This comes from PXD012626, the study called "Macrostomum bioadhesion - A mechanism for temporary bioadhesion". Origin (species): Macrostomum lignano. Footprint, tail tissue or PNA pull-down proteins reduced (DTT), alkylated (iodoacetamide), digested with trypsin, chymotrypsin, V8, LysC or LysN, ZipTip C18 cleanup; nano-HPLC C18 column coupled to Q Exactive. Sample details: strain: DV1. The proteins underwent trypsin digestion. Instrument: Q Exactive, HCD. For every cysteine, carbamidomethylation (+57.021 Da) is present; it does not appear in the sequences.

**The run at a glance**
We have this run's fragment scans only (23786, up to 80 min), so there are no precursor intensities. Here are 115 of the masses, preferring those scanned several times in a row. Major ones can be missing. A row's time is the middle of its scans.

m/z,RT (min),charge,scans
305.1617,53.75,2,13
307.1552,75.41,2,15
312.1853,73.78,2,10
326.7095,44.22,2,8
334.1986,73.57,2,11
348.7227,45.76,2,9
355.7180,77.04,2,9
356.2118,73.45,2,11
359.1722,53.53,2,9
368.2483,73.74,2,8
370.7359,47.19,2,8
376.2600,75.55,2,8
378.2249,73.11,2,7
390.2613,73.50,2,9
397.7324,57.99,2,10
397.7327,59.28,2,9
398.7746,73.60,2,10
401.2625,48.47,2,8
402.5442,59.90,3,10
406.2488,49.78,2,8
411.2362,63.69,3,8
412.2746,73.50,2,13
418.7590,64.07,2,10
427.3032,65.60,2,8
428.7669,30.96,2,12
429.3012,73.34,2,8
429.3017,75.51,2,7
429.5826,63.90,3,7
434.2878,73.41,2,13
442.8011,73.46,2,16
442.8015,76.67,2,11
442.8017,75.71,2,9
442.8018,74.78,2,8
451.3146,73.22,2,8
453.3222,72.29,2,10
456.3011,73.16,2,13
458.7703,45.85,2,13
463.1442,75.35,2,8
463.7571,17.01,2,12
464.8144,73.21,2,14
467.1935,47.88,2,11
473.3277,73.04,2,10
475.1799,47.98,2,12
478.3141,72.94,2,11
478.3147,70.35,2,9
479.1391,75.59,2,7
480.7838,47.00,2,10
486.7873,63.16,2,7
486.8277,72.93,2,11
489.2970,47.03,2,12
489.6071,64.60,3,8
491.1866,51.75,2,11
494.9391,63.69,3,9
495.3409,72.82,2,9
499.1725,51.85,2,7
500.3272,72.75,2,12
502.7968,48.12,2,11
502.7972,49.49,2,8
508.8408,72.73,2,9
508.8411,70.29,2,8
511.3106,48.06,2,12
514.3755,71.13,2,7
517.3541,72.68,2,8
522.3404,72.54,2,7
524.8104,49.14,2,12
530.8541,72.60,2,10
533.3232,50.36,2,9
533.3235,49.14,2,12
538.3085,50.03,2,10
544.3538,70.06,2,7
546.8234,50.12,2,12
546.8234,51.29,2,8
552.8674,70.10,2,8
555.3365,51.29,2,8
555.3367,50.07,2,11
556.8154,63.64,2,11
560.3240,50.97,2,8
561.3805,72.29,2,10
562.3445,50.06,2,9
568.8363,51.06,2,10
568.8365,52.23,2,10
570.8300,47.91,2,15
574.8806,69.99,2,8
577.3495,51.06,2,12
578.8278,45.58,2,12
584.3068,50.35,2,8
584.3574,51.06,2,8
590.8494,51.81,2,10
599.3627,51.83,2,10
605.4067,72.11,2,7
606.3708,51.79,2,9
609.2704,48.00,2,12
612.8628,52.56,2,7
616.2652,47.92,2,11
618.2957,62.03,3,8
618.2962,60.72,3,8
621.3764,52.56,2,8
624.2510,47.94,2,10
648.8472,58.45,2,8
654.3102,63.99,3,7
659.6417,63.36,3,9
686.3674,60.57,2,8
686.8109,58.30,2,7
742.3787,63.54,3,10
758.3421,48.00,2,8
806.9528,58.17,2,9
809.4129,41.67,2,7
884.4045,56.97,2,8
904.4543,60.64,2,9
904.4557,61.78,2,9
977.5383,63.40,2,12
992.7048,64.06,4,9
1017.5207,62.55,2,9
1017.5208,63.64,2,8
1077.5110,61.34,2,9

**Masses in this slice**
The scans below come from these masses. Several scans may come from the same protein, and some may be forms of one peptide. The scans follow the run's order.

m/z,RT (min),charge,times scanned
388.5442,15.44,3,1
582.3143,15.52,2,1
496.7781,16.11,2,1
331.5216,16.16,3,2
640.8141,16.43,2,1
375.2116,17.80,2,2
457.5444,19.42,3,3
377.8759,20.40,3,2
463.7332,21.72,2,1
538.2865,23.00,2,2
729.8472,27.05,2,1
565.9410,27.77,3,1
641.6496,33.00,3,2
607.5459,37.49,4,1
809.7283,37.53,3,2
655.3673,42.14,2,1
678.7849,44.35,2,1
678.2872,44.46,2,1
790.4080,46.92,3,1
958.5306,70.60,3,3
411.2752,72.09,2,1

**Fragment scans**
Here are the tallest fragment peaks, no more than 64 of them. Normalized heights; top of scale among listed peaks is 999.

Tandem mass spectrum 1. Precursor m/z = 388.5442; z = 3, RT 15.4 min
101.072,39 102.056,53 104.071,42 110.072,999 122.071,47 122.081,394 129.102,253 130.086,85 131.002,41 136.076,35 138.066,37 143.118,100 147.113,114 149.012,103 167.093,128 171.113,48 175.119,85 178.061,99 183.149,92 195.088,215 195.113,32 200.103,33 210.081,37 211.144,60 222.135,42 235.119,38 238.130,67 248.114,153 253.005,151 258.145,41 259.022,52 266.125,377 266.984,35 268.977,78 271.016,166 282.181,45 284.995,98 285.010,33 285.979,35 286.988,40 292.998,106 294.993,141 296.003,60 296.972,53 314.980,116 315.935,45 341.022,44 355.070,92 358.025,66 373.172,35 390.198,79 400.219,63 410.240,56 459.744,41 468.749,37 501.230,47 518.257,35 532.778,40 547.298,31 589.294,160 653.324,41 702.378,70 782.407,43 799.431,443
Assignments:
101.072	immonium Q
102.056	immonium E
110.072	immonium H
129.102	y1-H2O
130.086	y1-NH3
143.118	a2
147.113	y1
171.113	b2
258.145	y2-H2O
266.125	AGH internal
282.181	PLA internal
373.172	y3-NH3
390.198	y3
400.219	y7++
410.240	PLAQ internal
459.744	y8-H2O++
468.749	y8++
501.230	y4-NH3
518.257	y4
532.778	y10++
589.294	y5
653.324	PLAQNE internal
702.378	y6
782.407	y7-NH3
799.431	y7
Putative IDs:
1. VAGHPLAQNEK (0.99)
From: PX domain-containing protein (A0A1I8IBX4)

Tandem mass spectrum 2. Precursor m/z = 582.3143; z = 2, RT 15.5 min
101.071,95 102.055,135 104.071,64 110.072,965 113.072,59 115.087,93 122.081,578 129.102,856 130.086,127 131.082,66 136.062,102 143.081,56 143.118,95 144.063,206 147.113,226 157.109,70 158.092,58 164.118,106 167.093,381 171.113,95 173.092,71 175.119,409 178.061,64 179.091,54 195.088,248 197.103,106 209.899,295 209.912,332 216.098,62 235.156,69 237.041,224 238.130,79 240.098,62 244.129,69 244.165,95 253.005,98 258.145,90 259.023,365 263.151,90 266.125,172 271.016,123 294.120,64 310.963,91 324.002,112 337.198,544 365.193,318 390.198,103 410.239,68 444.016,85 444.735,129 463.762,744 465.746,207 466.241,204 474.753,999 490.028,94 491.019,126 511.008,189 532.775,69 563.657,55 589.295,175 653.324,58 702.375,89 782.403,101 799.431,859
Same neutral mass as scan 1, in a different charge state and at about the same time. Shared peaks include scan 1's b2, y1, y3, y5, y6, y7 and y10++.
Assignments:
101.071	immonium Q
102.055	immonium E
110.072	immonium H
129.102	y1-H2O
130.086	y1-NH3
143.118	a2
147.113	y1
171.113	b2
258.145	y2-H2O
266.125	AGH internal
337.198	a4
365.193	b4
390.198	y3
410.239	PLAQ internal
444.735	b9++
532.775	y10++
589.295	y5
653.324	PLAQNE internal
702.375	y6
782.403	y7-NH3
799.431	y7
Putative IDs:
1. VAGHPLAQNEK (0.99)
From: PX domain-containing protein (A0A1I8IBX4)

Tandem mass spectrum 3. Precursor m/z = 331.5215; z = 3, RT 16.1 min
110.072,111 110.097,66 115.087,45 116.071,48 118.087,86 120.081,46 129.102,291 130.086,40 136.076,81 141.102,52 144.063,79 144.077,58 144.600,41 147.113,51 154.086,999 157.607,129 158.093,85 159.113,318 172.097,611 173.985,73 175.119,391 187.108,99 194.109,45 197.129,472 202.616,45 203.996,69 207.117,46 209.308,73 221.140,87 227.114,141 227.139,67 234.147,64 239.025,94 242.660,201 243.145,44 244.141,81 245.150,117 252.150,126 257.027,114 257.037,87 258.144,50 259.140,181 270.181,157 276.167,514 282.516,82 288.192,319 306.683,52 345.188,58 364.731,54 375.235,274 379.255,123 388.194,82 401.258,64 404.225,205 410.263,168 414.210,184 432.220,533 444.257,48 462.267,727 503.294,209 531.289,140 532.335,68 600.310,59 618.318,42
Assignments:
158.093	y1-NH3
175.119	y1
227.114	b2-NH3
244.141	b2
259.140	y2-NH3
276.167	y2
345.188	b3
375.235	y3
404.225	a4
414.210	b4-H2O
432.220	b4
444.257	y4-H2O
462.267	y4
503.294	a5
531.289	b5
600.310	b6-H2O
618.318	b6
Putative IDs:
1. SRTSVSVTR (0.99)
From: Myosin heavy chain (BOX15_Mlig030327g1, A0A267EE99)

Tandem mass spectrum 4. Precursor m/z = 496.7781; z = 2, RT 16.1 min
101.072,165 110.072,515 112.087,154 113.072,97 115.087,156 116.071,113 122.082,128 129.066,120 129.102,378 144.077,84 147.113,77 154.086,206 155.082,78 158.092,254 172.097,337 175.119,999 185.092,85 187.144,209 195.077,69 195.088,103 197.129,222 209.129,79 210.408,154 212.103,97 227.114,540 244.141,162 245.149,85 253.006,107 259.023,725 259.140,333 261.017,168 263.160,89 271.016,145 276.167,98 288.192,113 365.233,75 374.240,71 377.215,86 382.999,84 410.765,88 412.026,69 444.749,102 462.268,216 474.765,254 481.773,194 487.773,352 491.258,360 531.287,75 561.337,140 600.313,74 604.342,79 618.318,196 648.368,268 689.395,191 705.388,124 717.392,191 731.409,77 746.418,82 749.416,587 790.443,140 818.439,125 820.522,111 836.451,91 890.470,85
The same neutral mass as scan 3, in a different charge state and at about the same time. Recurring here: scan 3's b2, b5, b6, y1, y2 and y4.
Assignments:
112.087	immonium R-NH3
158.092	y1-NH3
175.119	y1
227.114	b2-NH3
244.141	b2
259.140	y2-NH3
276.167	y2
444.749	y8-NH3++
462.268	y4
487.773	precursor-H2O++
531.287	b5
561.337	y5
600.313	b6-H2O
618.318	b6
648.368	y6
689.395	a7
717.392	b7
731.409	y7-H2O
749.416	y7
790.443	a8
818.439	b8
Putative IDs:
1. SRTSVSVTR (0.99)
From: Myosin heavy chain (BOX15_Mlig030327g1, A0A267EE99)

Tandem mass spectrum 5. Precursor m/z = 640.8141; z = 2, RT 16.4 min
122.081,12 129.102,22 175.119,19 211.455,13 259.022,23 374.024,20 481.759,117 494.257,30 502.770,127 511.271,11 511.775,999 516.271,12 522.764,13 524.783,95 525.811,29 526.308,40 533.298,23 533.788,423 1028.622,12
Assignments: -
Putative IDs: no confident match

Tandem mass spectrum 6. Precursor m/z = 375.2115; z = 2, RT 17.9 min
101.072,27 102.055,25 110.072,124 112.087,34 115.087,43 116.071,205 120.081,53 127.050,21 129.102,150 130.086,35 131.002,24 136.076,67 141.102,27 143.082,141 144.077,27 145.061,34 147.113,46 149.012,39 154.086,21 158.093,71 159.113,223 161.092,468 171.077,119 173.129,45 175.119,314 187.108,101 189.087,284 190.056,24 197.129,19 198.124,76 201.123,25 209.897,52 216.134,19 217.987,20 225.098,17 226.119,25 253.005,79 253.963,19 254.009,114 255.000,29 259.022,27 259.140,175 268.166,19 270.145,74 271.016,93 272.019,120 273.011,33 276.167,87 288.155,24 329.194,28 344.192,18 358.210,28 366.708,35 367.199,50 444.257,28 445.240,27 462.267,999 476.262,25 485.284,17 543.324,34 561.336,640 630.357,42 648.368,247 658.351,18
Relative to scan 4, the neutral mass is about 243.13 Da lighter. Shared peaks include scan 4's y1, y2, y4, y5 and y6. Shifted by that mass: that scan's b5 to 288.155 (b3 here).
Assignments:
112.087	immonium R-NH3
158.093	y1-NH3
159.113	SV-CO internal
161.092	a2
171.077	b2-H2O
173.129	VT-CO internal
175.119	y1
187.108	SV internal
189.087	b2
201.123	VT internal
259.140	y2-NH3
270.145	b3-H2O
276.167	y2
288.155	b3
358.210	y3-NH3
444.257	y4-H2O
445.240	y4-NH3
462.267	y4
543.324	y5-H2O
561.336	y5
630.357	y6-H2O
648.368	y6
Putative IDs:
1. TSVSVTR (0.85)
From: Myosin heavy chain (BOX15_Mlig030327g1, A0A267EE99)

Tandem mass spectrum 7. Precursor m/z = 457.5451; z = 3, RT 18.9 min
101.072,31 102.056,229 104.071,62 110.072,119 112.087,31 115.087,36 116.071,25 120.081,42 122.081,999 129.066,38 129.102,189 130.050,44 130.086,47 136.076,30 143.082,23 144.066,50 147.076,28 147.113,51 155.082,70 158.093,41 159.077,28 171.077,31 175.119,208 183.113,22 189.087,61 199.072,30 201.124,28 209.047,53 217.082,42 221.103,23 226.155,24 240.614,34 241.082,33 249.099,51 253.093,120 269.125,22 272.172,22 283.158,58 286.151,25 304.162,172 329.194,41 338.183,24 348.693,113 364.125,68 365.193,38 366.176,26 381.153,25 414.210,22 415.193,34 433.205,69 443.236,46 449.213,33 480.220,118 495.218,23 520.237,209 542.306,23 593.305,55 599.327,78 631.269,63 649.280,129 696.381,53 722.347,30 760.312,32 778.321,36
Assignments:
101.072	immonium Q
102.056	immonium E
110.072	immonium H
112.087	immonium R-NH3
158.093	y1-NH3
175.119	y1
240.614	b4++
286.151	y2-H2O
304.162	y2
365.193	b3
366.176	HDL internal
381.153	y6-NH3++
415.193	y3-H2O
433.205	y3
480.220	b4
495.218	HDLE internal
520.237	y4
593.305	b5
631.269	y5-H2O
649.280	y5
722.347	b6
760.312	y6-H2O
778.321	y6
Putative IDs:
1. VQHDLEESEER (0.99)
From: Myosin heavy chain (BOX15_Mlig030327g1, A0A267EE99)

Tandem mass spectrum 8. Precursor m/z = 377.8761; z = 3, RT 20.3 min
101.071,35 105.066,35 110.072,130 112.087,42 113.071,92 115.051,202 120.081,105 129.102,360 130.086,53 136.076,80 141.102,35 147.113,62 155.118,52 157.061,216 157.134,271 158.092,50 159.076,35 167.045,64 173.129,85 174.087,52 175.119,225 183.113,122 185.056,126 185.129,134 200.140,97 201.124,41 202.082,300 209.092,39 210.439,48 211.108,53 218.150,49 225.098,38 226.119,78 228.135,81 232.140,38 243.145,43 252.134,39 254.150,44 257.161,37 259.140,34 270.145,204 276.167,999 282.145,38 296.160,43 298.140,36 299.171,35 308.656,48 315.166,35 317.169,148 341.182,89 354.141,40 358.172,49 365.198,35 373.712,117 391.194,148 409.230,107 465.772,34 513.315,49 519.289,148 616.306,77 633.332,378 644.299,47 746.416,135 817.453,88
Assignments:
112.087	immonium R-NH3
157.134	LA-CO internal
158.092	y1-NH3
174.087	a2
175.119	y1
185.056	b2-NH3
185.129	LA internal
200.140	NL-CO internal
202.082	b2
228.135	NL internal
243.145	NK internal
259.140	y2-NH3
276.167	y2
298.140	b3-NH3
299.171	NLA internal
308.656	y5-NH3++
315.166	b3
317.169	y5++
358.172	NKD internal
365.198	y6-NH3++
373.712	y6++
391.194	y3
409.230	y7++
465.772	y8++
519.289	y4
616.306	y5-NH3
633.332	y5
746.416	y6
817.453	y7
Putative IDs:
1. SNLAINKDTR (0.99)
From: CoA_binding domain-containing protein (A0A1I8FEZ0)

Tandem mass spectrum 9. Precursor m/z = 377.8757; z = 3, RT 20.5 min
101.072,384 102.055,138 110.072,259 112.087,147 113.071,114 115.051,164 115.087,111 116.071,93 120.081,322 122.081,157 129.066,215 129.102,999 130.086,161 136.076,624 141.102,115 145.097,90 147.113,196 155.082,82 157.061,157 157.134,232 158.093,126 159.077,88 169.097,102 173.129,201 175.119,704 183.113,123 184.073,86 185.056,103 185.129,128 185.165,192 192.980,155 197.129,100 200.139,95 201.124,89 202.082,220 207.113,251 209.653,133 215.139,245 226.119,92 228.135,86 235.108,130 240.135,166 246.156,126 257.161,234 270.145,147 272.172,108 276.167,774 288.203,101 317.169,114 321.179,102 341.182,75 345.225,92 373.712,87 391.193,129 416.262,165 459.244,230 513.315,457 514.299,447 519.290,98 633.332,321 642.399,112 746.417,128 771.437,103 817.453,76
Same precursor as scan 8 and at about the same time. Shared peaks include that scan's y2, y3, y4, y5, y5++, y6, y6++ and y7.
Assignments:
112.087	immonium R-NH3
158.093	y1-NH3
175.119	y1
184.073	b2-H2O
185.056	b2-NH3
202.082	b2
276.167	y2
317.169	y5++
373.712	y6++
391.193	y3
519.290	y4
633.332	y5
746.417	y6
817.453	y7
Putative IDs:
1. SNLAINKDTR (0.99)
From: CoA_binding domain-containing protein (A0A1I8FEZ0)

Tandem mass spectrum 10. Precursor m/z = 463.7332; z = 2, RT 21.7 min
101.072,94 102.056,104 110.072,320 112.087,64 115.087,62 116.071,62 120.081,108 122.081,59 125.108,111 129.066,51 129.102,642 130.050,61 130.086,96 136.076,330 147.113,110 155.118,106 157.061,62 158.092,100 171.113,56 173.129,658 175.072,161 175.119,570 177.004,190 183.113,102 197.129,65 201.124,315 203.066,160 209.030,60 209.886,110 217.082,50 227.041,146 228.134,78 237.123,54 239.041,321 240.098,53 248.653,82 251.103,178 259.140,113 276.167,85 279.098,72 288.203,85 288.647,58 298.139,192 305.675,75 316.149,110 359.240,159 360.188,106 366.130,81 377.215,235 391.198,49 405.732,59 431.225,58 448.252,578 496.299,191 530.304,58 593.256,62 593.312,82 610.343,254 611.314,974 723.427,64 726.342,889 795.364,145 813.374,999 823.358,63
Assignments:
112.087	immonium R-NH3
136.076	immonium Y
158.092	y1-NH3
173.129	a2
175.072	SD-CO internal
175.119	y1
183.113	b2-H2O
201.124	b2
203.066	SD internal
251.103	DY-CO internal
259.140	y2-NH3
276.167	y2
279.098	DY internal
298.139	b3-H2O
316.149	b3
360.188	y3-NH3
366.130	SDY internal
377.215	y3
431.225	y4-NH3
448.252	y4
611.314	y5
726.342	y6
795.364	y7-H2O
813.374	y7
Putative IDs:
1. LSDYATTR (0.99)
From: CoA_binding domain-containing protein (A0A1I8FEZ0)

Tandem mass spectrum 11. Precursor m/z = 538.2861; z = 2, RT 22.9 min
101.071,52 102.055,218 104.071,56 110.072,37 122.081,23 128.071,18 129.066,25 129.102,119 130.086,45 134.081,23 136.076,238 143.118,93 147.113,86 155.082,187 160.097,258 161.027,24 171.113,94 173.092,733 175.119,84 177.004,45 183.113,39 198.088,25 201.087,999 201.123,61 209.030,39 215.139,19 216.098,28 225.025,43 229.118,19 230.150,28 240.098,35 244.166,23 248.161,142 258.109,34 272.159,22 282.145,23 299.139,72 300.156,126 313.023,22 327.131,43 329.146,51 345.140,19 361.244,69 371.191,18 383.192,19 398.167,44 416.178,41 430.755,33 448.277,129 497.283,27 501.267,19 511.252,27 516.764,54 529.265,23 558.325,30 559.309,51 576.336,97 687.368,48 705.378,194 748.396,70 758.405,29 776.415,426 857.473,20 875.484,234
Assignments:
101.071	immonium Q
102.055	immonium E
129.102	y1-H2O
130.086	y1-NH3
143.118	VA-CO internal
147.113	y1
171.113	VA internal
173.092	a2
183.113	SL-H2O internal
198.088	QS-H2O internal
201.087	b2
201.123	SL internal
215.139	LT internal
216.098	QS internal
229.118	EV internal
230.150	y2-H2O
240.098	EQ-H2O internal
248.161	y2
258.109	EQ internal
272.159	a3
282.145	b3-H2O
300.156	b3
327.131	EQS-H2O internal
329.146	AEQ internal
345.140	EQS internal
361.244	y3
371.191	b4
416.178	AEQS internal
448.277	y4
558.325	y5-H2O
559.309	y5-NH3
576.336	y5
687.368	y6-H2O
705.378	y6
758.405	y7-H2O
776.415	y7
857.473	y8-H2O
875.484	y8
Putative IDs:
1. AEVAEQSLTK (0.99)
From: Myosin heavy chain (BOX15_Mlig030327g1, A0A267EE99)

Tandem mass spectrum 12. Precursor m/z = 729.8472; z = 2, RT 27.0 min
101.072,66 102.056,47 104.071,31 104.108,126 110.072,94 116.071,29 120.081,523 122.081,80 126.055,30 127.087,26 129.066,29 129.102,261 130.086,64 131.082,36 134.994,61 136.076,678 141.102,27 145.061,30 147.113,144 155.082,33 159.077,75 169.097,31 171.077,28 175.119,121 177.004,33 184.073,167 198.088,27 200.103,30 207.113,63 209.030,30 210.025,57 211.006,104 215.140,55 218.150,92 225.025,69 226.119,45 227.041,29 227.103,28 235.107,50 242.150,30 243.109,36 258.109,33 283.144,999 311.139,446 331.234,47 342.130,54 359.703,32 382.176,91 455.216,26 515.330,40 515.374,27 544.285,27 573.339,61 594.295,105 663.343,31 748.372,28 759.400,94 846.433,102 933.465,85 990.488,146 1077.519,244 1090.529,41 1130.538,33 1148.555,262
Assignments: -
Putative IDs: unidentified

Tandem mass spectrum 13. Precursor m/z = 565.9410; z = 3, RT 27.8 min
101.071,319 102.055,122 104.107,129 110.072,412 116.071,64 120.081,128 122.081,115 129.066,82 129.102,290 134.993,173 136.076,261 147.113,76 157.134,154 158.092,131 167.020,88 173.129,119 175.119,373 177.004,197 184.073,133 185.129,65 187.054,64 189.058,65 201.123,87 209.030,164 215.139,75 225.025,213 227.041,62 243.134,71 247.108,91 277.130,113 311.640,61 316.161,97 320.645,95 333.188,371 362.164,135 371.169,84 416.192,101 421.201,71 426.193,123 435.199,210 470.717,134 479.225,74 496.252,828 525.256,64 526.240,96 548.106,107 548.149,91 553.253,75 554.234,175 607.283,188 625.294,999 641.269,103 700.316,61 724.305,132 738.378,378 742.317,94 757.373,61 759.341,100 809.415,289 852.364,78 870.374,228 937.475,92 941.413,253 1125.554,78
Assignments:
101.071	a1
102.055	immonium E
110.072	immonium H
120.081	immonium F
136.076	immonium Y
157.134	AI-CO internal
158.092	a2
175.119	y1
185.129	AI internal
215.139	IE-CO internal
243.134	IE internal
277.130	b5-H2O++
316.161	y3-NH3
320.645	b6-H2O++
333.188	y3
371.169	b7-H2O++
416.192	b4-H2O
435.199	b8-H2O++
470.717	b9-H2O++
479.225	y4-NH3
496.252	y4
553.253	b5-H2O
554.234	b5-NH3
607.283	y5-H2O
625.294	y5
641.269	b6-NH3
738.378	y6
742.317	b7-NH3
759.341	b7
809.415	y7
870.374	b8-NH3
937.475	y8
941.413	b9-NH3
1125.554	y10
Putative IDs:
1. QGTFHSTQAIEYGTR (0.99)
From: CoA_binding domain-containing protein (A0A1I8FEZ0)

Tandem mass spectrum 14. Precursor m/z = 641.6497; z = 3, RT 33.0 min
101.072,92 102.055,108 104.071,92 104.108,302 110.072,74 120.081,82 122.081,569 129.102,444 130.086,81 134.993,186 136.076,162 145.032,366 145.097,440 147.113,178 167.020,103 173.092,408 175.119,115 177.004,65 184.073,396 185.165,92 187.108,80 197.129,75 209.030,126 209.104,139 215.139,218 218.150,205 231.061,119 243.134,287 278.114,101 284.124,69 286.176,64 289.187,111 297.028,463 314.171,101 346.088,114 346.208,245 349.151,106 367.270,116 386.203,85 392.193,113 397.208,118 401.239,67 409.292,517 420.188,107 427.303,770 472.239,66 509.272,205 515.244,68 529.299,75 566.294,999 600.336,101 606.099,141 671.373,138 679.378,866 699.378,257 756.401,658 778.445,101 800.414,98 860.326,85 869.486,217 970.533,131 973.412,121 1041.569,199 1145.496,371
Assignments:
102.055	immonium E
129.102	y1-H2O
130.086	y1-NH3
136.076	immonium Y
145.097	y3++
147.113	y1
173.092	b2
218.150	y2
278.114	GYG internal
286.176	b3
289.187	y3
346.088	DDD internal
346.208	y4
349.151	GYGA internal
386.203	KDAA internal
509.272	y5
529.299	b5
566.294	y6
600.336	b6
671.373	b7
679.378	y7
778.445	y8
800.414	b8
1145.496	b11
Putative IDs:
1. TAIKDAAEDDDVIGYGAAK (0.99)
From: Uncharacterized protein (BOX15_Mlig032554g6, A0A267H4V9)

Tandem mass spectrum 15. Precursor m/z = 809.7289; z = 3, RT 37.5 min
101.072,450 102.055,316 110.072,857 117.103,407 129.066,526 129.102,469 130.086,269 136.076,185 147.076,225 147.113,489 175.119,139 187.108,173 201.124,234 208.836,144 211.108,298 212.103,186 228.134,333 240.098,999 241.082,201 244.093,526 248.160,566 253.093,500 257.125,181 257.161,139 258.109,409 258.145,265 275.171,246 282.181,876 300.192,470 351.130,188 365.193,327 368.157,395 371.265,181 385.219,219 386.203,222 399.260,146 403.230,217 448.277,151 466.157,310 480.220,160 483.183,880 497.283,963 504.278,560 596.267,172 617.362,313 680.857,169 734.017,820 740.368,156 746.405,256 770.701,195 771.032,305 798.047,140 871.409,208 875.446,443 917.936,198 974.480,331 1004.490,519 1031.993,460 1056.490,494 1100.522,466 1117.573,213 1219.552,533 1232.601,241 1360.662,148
Relative to scan 11, this peptide measures about 1351.61 Da heavier. Shared peaks include scan 11's y1, y2 and y4.
Assignments:
101.072	immonium Q
102.055	immonium E
110.072	immonium H
129.102	y1-H2O
130.086	y1-NH3
147.113	y1
211.108	b2-NH3
228.134	b2
248.160	y2
365.193	b3
448.277	y4
480.220	b4
680.857	y12++
734.017	y19+++
917.936	y16++
974.480	y17++
1031.993	y18++
1100.522	y19++
Putative IDs:
1. VQHDLEESEERAEVAEQSLTK (0.90)
From: Myosin heavy chain (BOX15_Mlig030327g1, A0A267EE99)
Probable co-eluting peptide: VSLVYGQMNEPPGAR (2+), giving y1 175.119, b2 187.108, b3 300.192, b4 399.260, y5 497.283, y7 740.368, y8 871.409, y10 1056.490, y11 1219.552

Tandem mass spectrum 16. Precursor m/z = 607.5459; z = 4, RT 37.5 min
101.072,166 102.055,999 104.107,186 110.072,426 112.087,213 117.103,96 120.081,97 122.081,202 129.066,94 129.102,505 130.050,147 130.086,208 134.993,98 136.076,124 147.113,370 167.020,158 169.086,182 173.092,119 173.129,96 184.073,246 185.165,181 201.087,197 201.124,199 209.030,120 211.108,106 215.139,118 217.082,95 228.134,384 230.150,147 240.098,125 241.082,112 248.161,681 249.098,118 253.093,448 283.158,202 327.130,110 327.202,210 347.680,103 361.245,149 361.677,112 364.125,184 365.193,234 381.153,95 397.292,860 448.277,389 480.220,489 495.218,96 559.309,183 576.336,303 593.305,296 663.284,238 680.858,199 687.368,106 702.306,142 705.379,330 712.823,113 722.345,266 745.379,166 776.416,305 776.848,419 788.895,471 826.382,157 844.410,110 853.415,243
Same neutral mass as scan 15, at another charge and at about the same time. The peaks in common include that scan's b2, b3, b4, y1, y2, y4 and y12++.
Assignments:
101.072	immonium Q
102.055	immonium E
110.072	immonium H
112.087	immonium R-NH3
129.102	y1-H2O
130.086	y1-NH3
147.113	y1
173.092	AE-CO internal
173.129	SL-CO internal
201.087	AE internal
201.124	SL internal
211.108	b2-NH3
215.139	LT internal
217.082	ES internal
228.134	b2
230.150	y2-H2O
248.161	y2
253.093	HD internal
361.245	y3
361.677	b6++
365.193	b3
381.153	QHD internal
448.277	y4
480.220	b4
495.218	HDLE internal
559.309	y5-NH3
576.336	y5
593.305	b5
680.858	y12++
687.368	y6-H2O
705.379	y6
722.345	b6
745.379	y13++
776.416	y7
776.848	b13++
788.895	y14++
826.382	b14++
844.410	y15-H2O++
853.415	y15++
Putative IDs:
1. VQHDLEESEERAEVAEQSLTK (0.99)
From: Myosin heavy chain (BOX15_Mlig030327g1, A0A267EE99)

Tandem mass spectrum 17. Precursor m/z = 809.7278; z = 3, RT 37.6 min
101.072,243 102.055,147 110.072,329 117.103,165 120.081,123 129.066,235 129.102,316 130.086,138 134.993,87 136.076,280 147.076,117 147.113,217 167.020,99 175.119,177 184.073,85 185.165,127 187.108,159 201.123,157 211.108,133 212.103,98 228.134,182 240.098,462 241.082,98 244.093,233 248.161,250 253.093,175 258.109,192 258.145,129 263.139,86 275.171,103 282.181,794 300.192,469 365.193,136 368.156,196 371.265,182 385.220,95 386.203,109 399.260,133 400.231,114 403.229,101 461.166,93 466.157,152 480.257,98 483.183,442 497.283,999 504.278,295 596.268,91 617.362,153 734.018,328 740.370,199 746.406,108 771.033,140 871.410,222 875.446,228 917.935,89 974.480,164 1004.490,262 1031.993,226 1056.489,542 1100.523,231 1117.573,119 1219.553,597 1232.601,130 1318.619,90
Same precursor as scan 15 and at about the same time. The peaks in common include scan 15's b3, y1, y2, y16++, y17++, y18++, y19++ and y19+++.
Assignments:
101.072	immonium Q
102.055	immonium E
110.072	immonium H
129.102	y1-H2O
130.086	y1-NH3
147.113	y1
211.108	b2-NH3
228.134	b2
248.161	y2
365.193	b3
734.018	y19+++
917.935	y16++
974.480	y17++
1031.993	y18++
1100.523	y19++
Putative IDs:
1. VQHDLEESEERAEVAEQSLTK (0.90)
From: Myosin heavy chain (BOX15_Mlig030327g1, A0A267EE99)
Probable co-eluting peptide: VSLVYGQMNEPPGAR (2+), giving y1 175.119, b2 187.108, b3 300.192, b4 399.260, y4 400.231, y5 497.283, y7 740.370, y8 871.410, y10 1056.489, y11 1219.553, y12 1318.619

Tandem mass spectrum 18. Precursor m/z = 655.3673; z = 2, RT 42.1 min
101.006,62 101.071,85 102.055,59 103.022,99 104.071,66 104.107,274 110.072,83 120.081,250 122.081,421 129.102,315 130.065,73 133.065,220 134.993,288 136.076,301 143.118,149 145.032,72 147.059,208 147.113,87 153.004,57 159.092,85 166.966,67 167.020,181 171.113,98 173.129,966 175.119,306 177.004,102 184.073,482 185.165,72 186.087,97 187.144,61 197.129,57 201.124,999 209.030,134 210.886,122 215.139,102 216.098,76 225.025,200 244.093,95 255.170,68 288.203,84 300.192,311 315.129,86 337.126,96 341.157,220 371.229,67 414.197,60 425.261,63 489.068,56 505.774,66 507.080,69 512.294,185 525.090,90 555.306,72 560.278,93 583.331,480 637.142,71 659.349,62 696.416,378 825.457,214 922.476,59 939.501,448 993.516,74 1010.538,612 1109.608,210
Assignments:
102.055	immonium E
110.072	immonium H
143.118	VA-CO internal
171.113	VA internal
173.129	a2
175.119	y1
186.087	AN internal
201.124	b2
216.098	NE-CO internal
244.093	NE internal
288.203	y2
300.192	b3
315.129	ANE internal
371.229	b4
414.197	VANE internal
425.261	y3
505.774	y9++
512.294	y4
555.306	y10++
583.331	y5
696.416	y6
825.457	y7
922.476	y8-NH3
939.501	y8
993.516	y9-NH3
1010.538	y9
1109.608	y10
Putative IDs:
1. SLVANEIASHLR (0.99)
From: Uncharacterized protein (BOX15_Mlig032554g6, A0A267H4V9)

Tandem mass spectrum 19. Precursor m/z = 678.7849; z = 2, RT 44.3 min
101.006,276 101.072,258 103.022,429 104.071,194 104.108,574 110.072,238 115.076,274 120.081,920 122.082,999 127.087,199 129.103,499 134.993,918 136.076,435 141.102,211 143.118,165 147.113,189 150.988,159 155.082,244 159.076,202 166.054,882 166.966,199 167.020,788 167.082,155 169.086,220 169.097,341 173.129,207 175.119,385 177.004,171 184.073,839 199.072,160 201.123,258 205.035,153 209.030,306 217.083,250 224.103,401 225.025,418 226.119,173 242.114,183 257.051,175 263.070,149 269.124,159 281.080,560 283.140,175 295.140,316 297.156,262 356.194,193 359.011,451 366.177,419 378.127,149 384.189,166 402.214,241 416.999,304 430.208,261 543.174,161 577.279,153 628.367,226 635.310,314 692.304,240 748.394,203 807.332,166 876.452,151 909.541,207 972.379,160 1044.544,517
Assignments:
120.081	immonium F
127.087	a2
155.082	b2
166.054	y1
217.083	y2-CH4SO
224.103	b3-H2O
226.119	PAG internal
242.114	b3
263.070	y2-H2O
281.080	y2
283.140	PAGG internal
295.140	b4-H2O
297.156	APAG internal
356.194	a5
366.177	b5-H2O
378.127	FDD internal
384.189	b5
430.208	PAGGF internal
543.174	y4
577.279	PAGGFF internal
972.379	y9
Putative IDs:
1. GPSAAPAGGFFDDM[Oxidation] as its M+1 isotope (0.90)
From: Myosin heavy chain (BOX15_Mlig030327g1, A0A267EE99)

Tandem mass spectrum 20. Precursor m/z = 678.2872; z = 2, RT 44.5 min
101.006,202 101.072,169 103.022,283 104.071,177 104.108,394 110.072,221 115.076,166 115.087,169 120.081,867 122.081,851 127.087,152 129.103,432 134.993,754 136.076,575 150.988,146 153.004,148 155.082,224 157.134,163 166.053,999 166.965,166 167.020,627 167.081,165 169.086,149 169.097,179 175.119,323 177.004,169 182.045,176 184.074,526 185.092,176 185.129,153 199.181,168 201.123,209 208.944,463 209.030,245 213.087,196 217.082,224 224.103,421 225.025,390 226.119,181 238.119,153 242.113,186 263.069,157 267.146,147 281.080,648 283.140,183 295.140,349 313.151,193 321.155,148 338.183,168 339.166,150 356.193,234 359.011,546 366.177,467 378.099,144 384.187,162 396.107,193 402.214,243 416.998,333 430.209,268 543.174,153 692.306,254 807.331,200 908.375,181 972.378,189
Assignments:
120.081	immonium F
127.087	a2
155.082	b2
166.053	y1
217.082	y2-CH4SO
224.103	b3-H2O
226.119	PAG internal
242.113	b3
263.069	y2-H2O
281.080	y2
283.140	PAGG internal
295.140	b4-H2O
313.151	b4
356.193	a5
366.177	b5-H2O
378.099	y3-H2O
384.187	b5
396.107	y3
430.209	PAGGF internal
543.174	y4
908.375	y9-CH4SO
972.378	y9
Putative IDs:
1. GPSAAPAGGFFDDM[Oxidation] (0.90)
From: Myosin heavy chain (BOX15_Mlig030327g1, A0A267EE99)

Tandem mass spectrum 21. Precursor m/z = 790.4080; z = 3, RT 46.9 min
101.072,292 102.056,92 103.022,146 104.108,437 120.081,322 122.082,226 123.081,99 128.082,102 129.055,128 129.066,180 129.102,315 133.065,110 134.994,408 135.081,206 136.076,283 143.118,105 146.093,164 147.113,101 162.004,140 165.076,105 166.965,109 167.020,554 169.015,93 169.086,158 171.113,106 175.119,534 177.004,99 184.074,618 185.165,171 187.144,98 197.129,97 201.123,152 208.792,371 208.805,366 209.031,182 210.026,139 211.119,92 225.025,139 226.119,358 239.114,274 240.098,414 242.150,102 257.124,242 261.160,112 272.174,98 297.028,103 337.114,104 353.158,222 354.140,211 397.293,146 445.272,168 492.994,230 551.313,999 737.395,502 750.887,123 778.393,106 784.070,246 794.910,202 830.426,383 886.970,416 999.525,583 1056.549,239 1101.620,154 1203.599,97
Assignments:
101.072	a1
120.081	immonium F
143.118	AV-CO internal
171.113	AV internal
175.119	y1
226.119	PQ internal
239.114	b2-H2O
240.098	b2-NH3
242.150	QL internal
257.124	b2
353.158	b3-H2O
354.140	b3-NH3
445.272	y7++
551.313	y9++
737.395	y13++
784.070	precursor-H2O+++
794.910	y14++
830.426	y15++
886.970	y16++
999.525	y18++
1056.549	y19++
1101.620	y9
Putative IDs:
1. QQNPQLADAVSDPDRFAQLVR as its M+1 isotope (0.90)
From: PX domain-containing protein (A0A1I8IBX4)

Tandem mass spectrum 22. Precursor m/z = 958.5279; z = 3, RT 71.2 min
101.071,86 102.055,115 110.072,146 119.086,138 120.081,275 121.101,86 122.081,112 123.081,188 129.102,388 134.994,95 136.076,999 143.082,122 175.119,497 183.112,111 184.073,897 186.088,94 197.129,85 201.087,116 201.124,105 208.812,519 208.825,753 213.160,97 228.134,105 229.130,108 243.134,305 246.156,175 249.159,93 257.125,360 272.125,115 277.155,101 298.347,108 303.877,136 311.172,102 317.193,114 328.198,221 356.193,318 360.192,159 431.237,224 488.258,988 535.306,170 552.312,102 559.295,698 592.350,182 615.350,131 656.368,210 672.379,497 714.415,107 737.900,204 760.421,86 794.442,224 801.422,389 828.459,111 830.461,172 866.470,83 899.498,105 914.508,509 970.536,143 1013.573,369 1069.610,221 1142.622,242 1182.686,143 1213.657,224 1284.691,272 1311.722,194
Assignments: -
Putative IDs: unidentified

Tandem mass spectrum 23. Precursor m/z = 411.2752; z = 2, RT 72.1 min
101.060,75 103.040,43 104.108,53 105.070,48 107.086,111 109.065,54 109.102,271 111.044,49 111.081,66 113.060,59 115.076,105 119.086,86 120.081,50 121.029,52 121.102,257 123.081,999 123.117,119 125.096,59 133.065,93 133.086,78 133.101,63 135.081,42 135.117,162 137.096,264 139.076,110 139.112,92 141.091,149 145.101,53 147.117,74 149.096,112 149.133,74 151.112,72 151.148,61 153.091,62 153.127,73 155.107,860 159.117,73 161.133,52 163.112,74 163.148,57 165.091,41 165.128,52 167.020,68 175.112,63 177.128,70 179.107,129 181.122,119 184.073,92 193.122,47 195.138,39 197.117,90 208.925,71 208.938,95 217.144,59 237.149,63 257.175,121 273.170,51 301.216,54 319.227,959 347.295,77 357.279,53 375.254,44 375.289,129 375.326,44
Assignments: -
Putative IDs: unassigned

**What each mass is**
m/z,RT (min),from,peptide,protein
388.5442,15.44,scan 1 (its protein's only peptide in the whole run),VAGHPLAQNEK,PX domain-containing protein (A0A1I8IBX4) (rests on one peptide)
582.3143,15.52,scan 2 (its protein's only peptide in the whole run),VAGHPLAQNEK,PX domain-containing protein (A0A1I8IBX4) (rests on one peptide)
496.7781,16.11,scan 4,SRTSVSVTR,Myosin heavy chain (A0A267EE99)
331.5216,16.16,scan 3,SRTSVSVTR,Myosin heavy chain (A0A267EE99)
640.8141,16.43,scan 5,unlabelled,-
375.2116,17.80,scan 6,TSVSVTR,Myosin heavy chain (A0A267EE99)
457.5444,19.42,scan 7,VQHDLEESEER,Myosin heavy chain (A0A267EE99)
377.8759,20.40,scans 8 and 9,SNLAINKDTR,CoA_binding domain-containing protein (A0A1I8FEZ0)
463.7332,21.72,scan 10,LSDYATTR,CoA_binding domain-containing protein (A0A1I8FEZ0)
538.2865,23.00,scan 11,AEVAEQSLTK,Myosin heavy chain (A0A267EE99)
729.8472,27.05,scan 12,unlabelled,-
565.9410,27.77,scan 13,QGTFHSTQAIEYGTR,CoA_binding domain-containing protein (A0A1I8FEZ0)
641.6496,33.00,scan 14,TAIKDAAEDDDVIGYGAAK,Uncharacterized protein (A0A267H4V9)
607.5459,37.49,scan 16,VQHDLEESEERAEVAEQSLTK,Myosin heavy chain (A0A267EE99)
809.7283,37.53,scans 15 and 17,VQHDLEESEERAEVAEQSLTK,Myosin heavy chain (A0A267EE99)
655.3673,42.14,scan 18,SLVANEIASHLR,Uncharacterized protein (A0A267H4V9)
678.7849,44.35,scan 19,GPSAAPAGGFFDDM[Oxidation] as its M+1 isotope,Myosin heavy chain (A0A267EE99)
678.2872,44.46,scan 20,GPSAAPAGGFFDDM[Oxidation],Myosin heavy chain (A0A267EE99)
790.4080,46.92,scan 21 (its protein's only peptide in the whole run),QQNPQLADAVSDPDRFAQLVR as its M+1 isotope,PX domain-containing protein (A0A1I8IBX4) (rests on one peptide)
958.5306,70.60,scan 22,unlabelled,-
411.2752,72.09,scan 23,unlabelled,-

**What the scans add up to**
- Scans 1, 2 and 21: 2 peptides of PX domain-containing protein (A0A1I8IBX4). These scans cover residues 165-185 and 563-573 of its 596 residues.
- Scans 3, 4, 6, 7, 11, 15, 16, 17, 19 and 20: 6 peptides of Myosin heavy chain (BOX15_Mlig030327g1, A0A267EE99). These scans cover residues 1896-1916 and 1921-1943 of its 1943 residues.
- Scans 8, 9, 10 and 13: 3 peptides of CoA_binding domain-containing protein (A0A1I8FEZ0). These scans cover residues 61-78 and 88-102 of its 363 residues.
- Scans 14 and 18: 2 peptides of Uncharacterized protein (BOX15_Mlig032554g6, A0A267H4V9). These scans cover residues 40-58 and 117-128 of its 154 residues.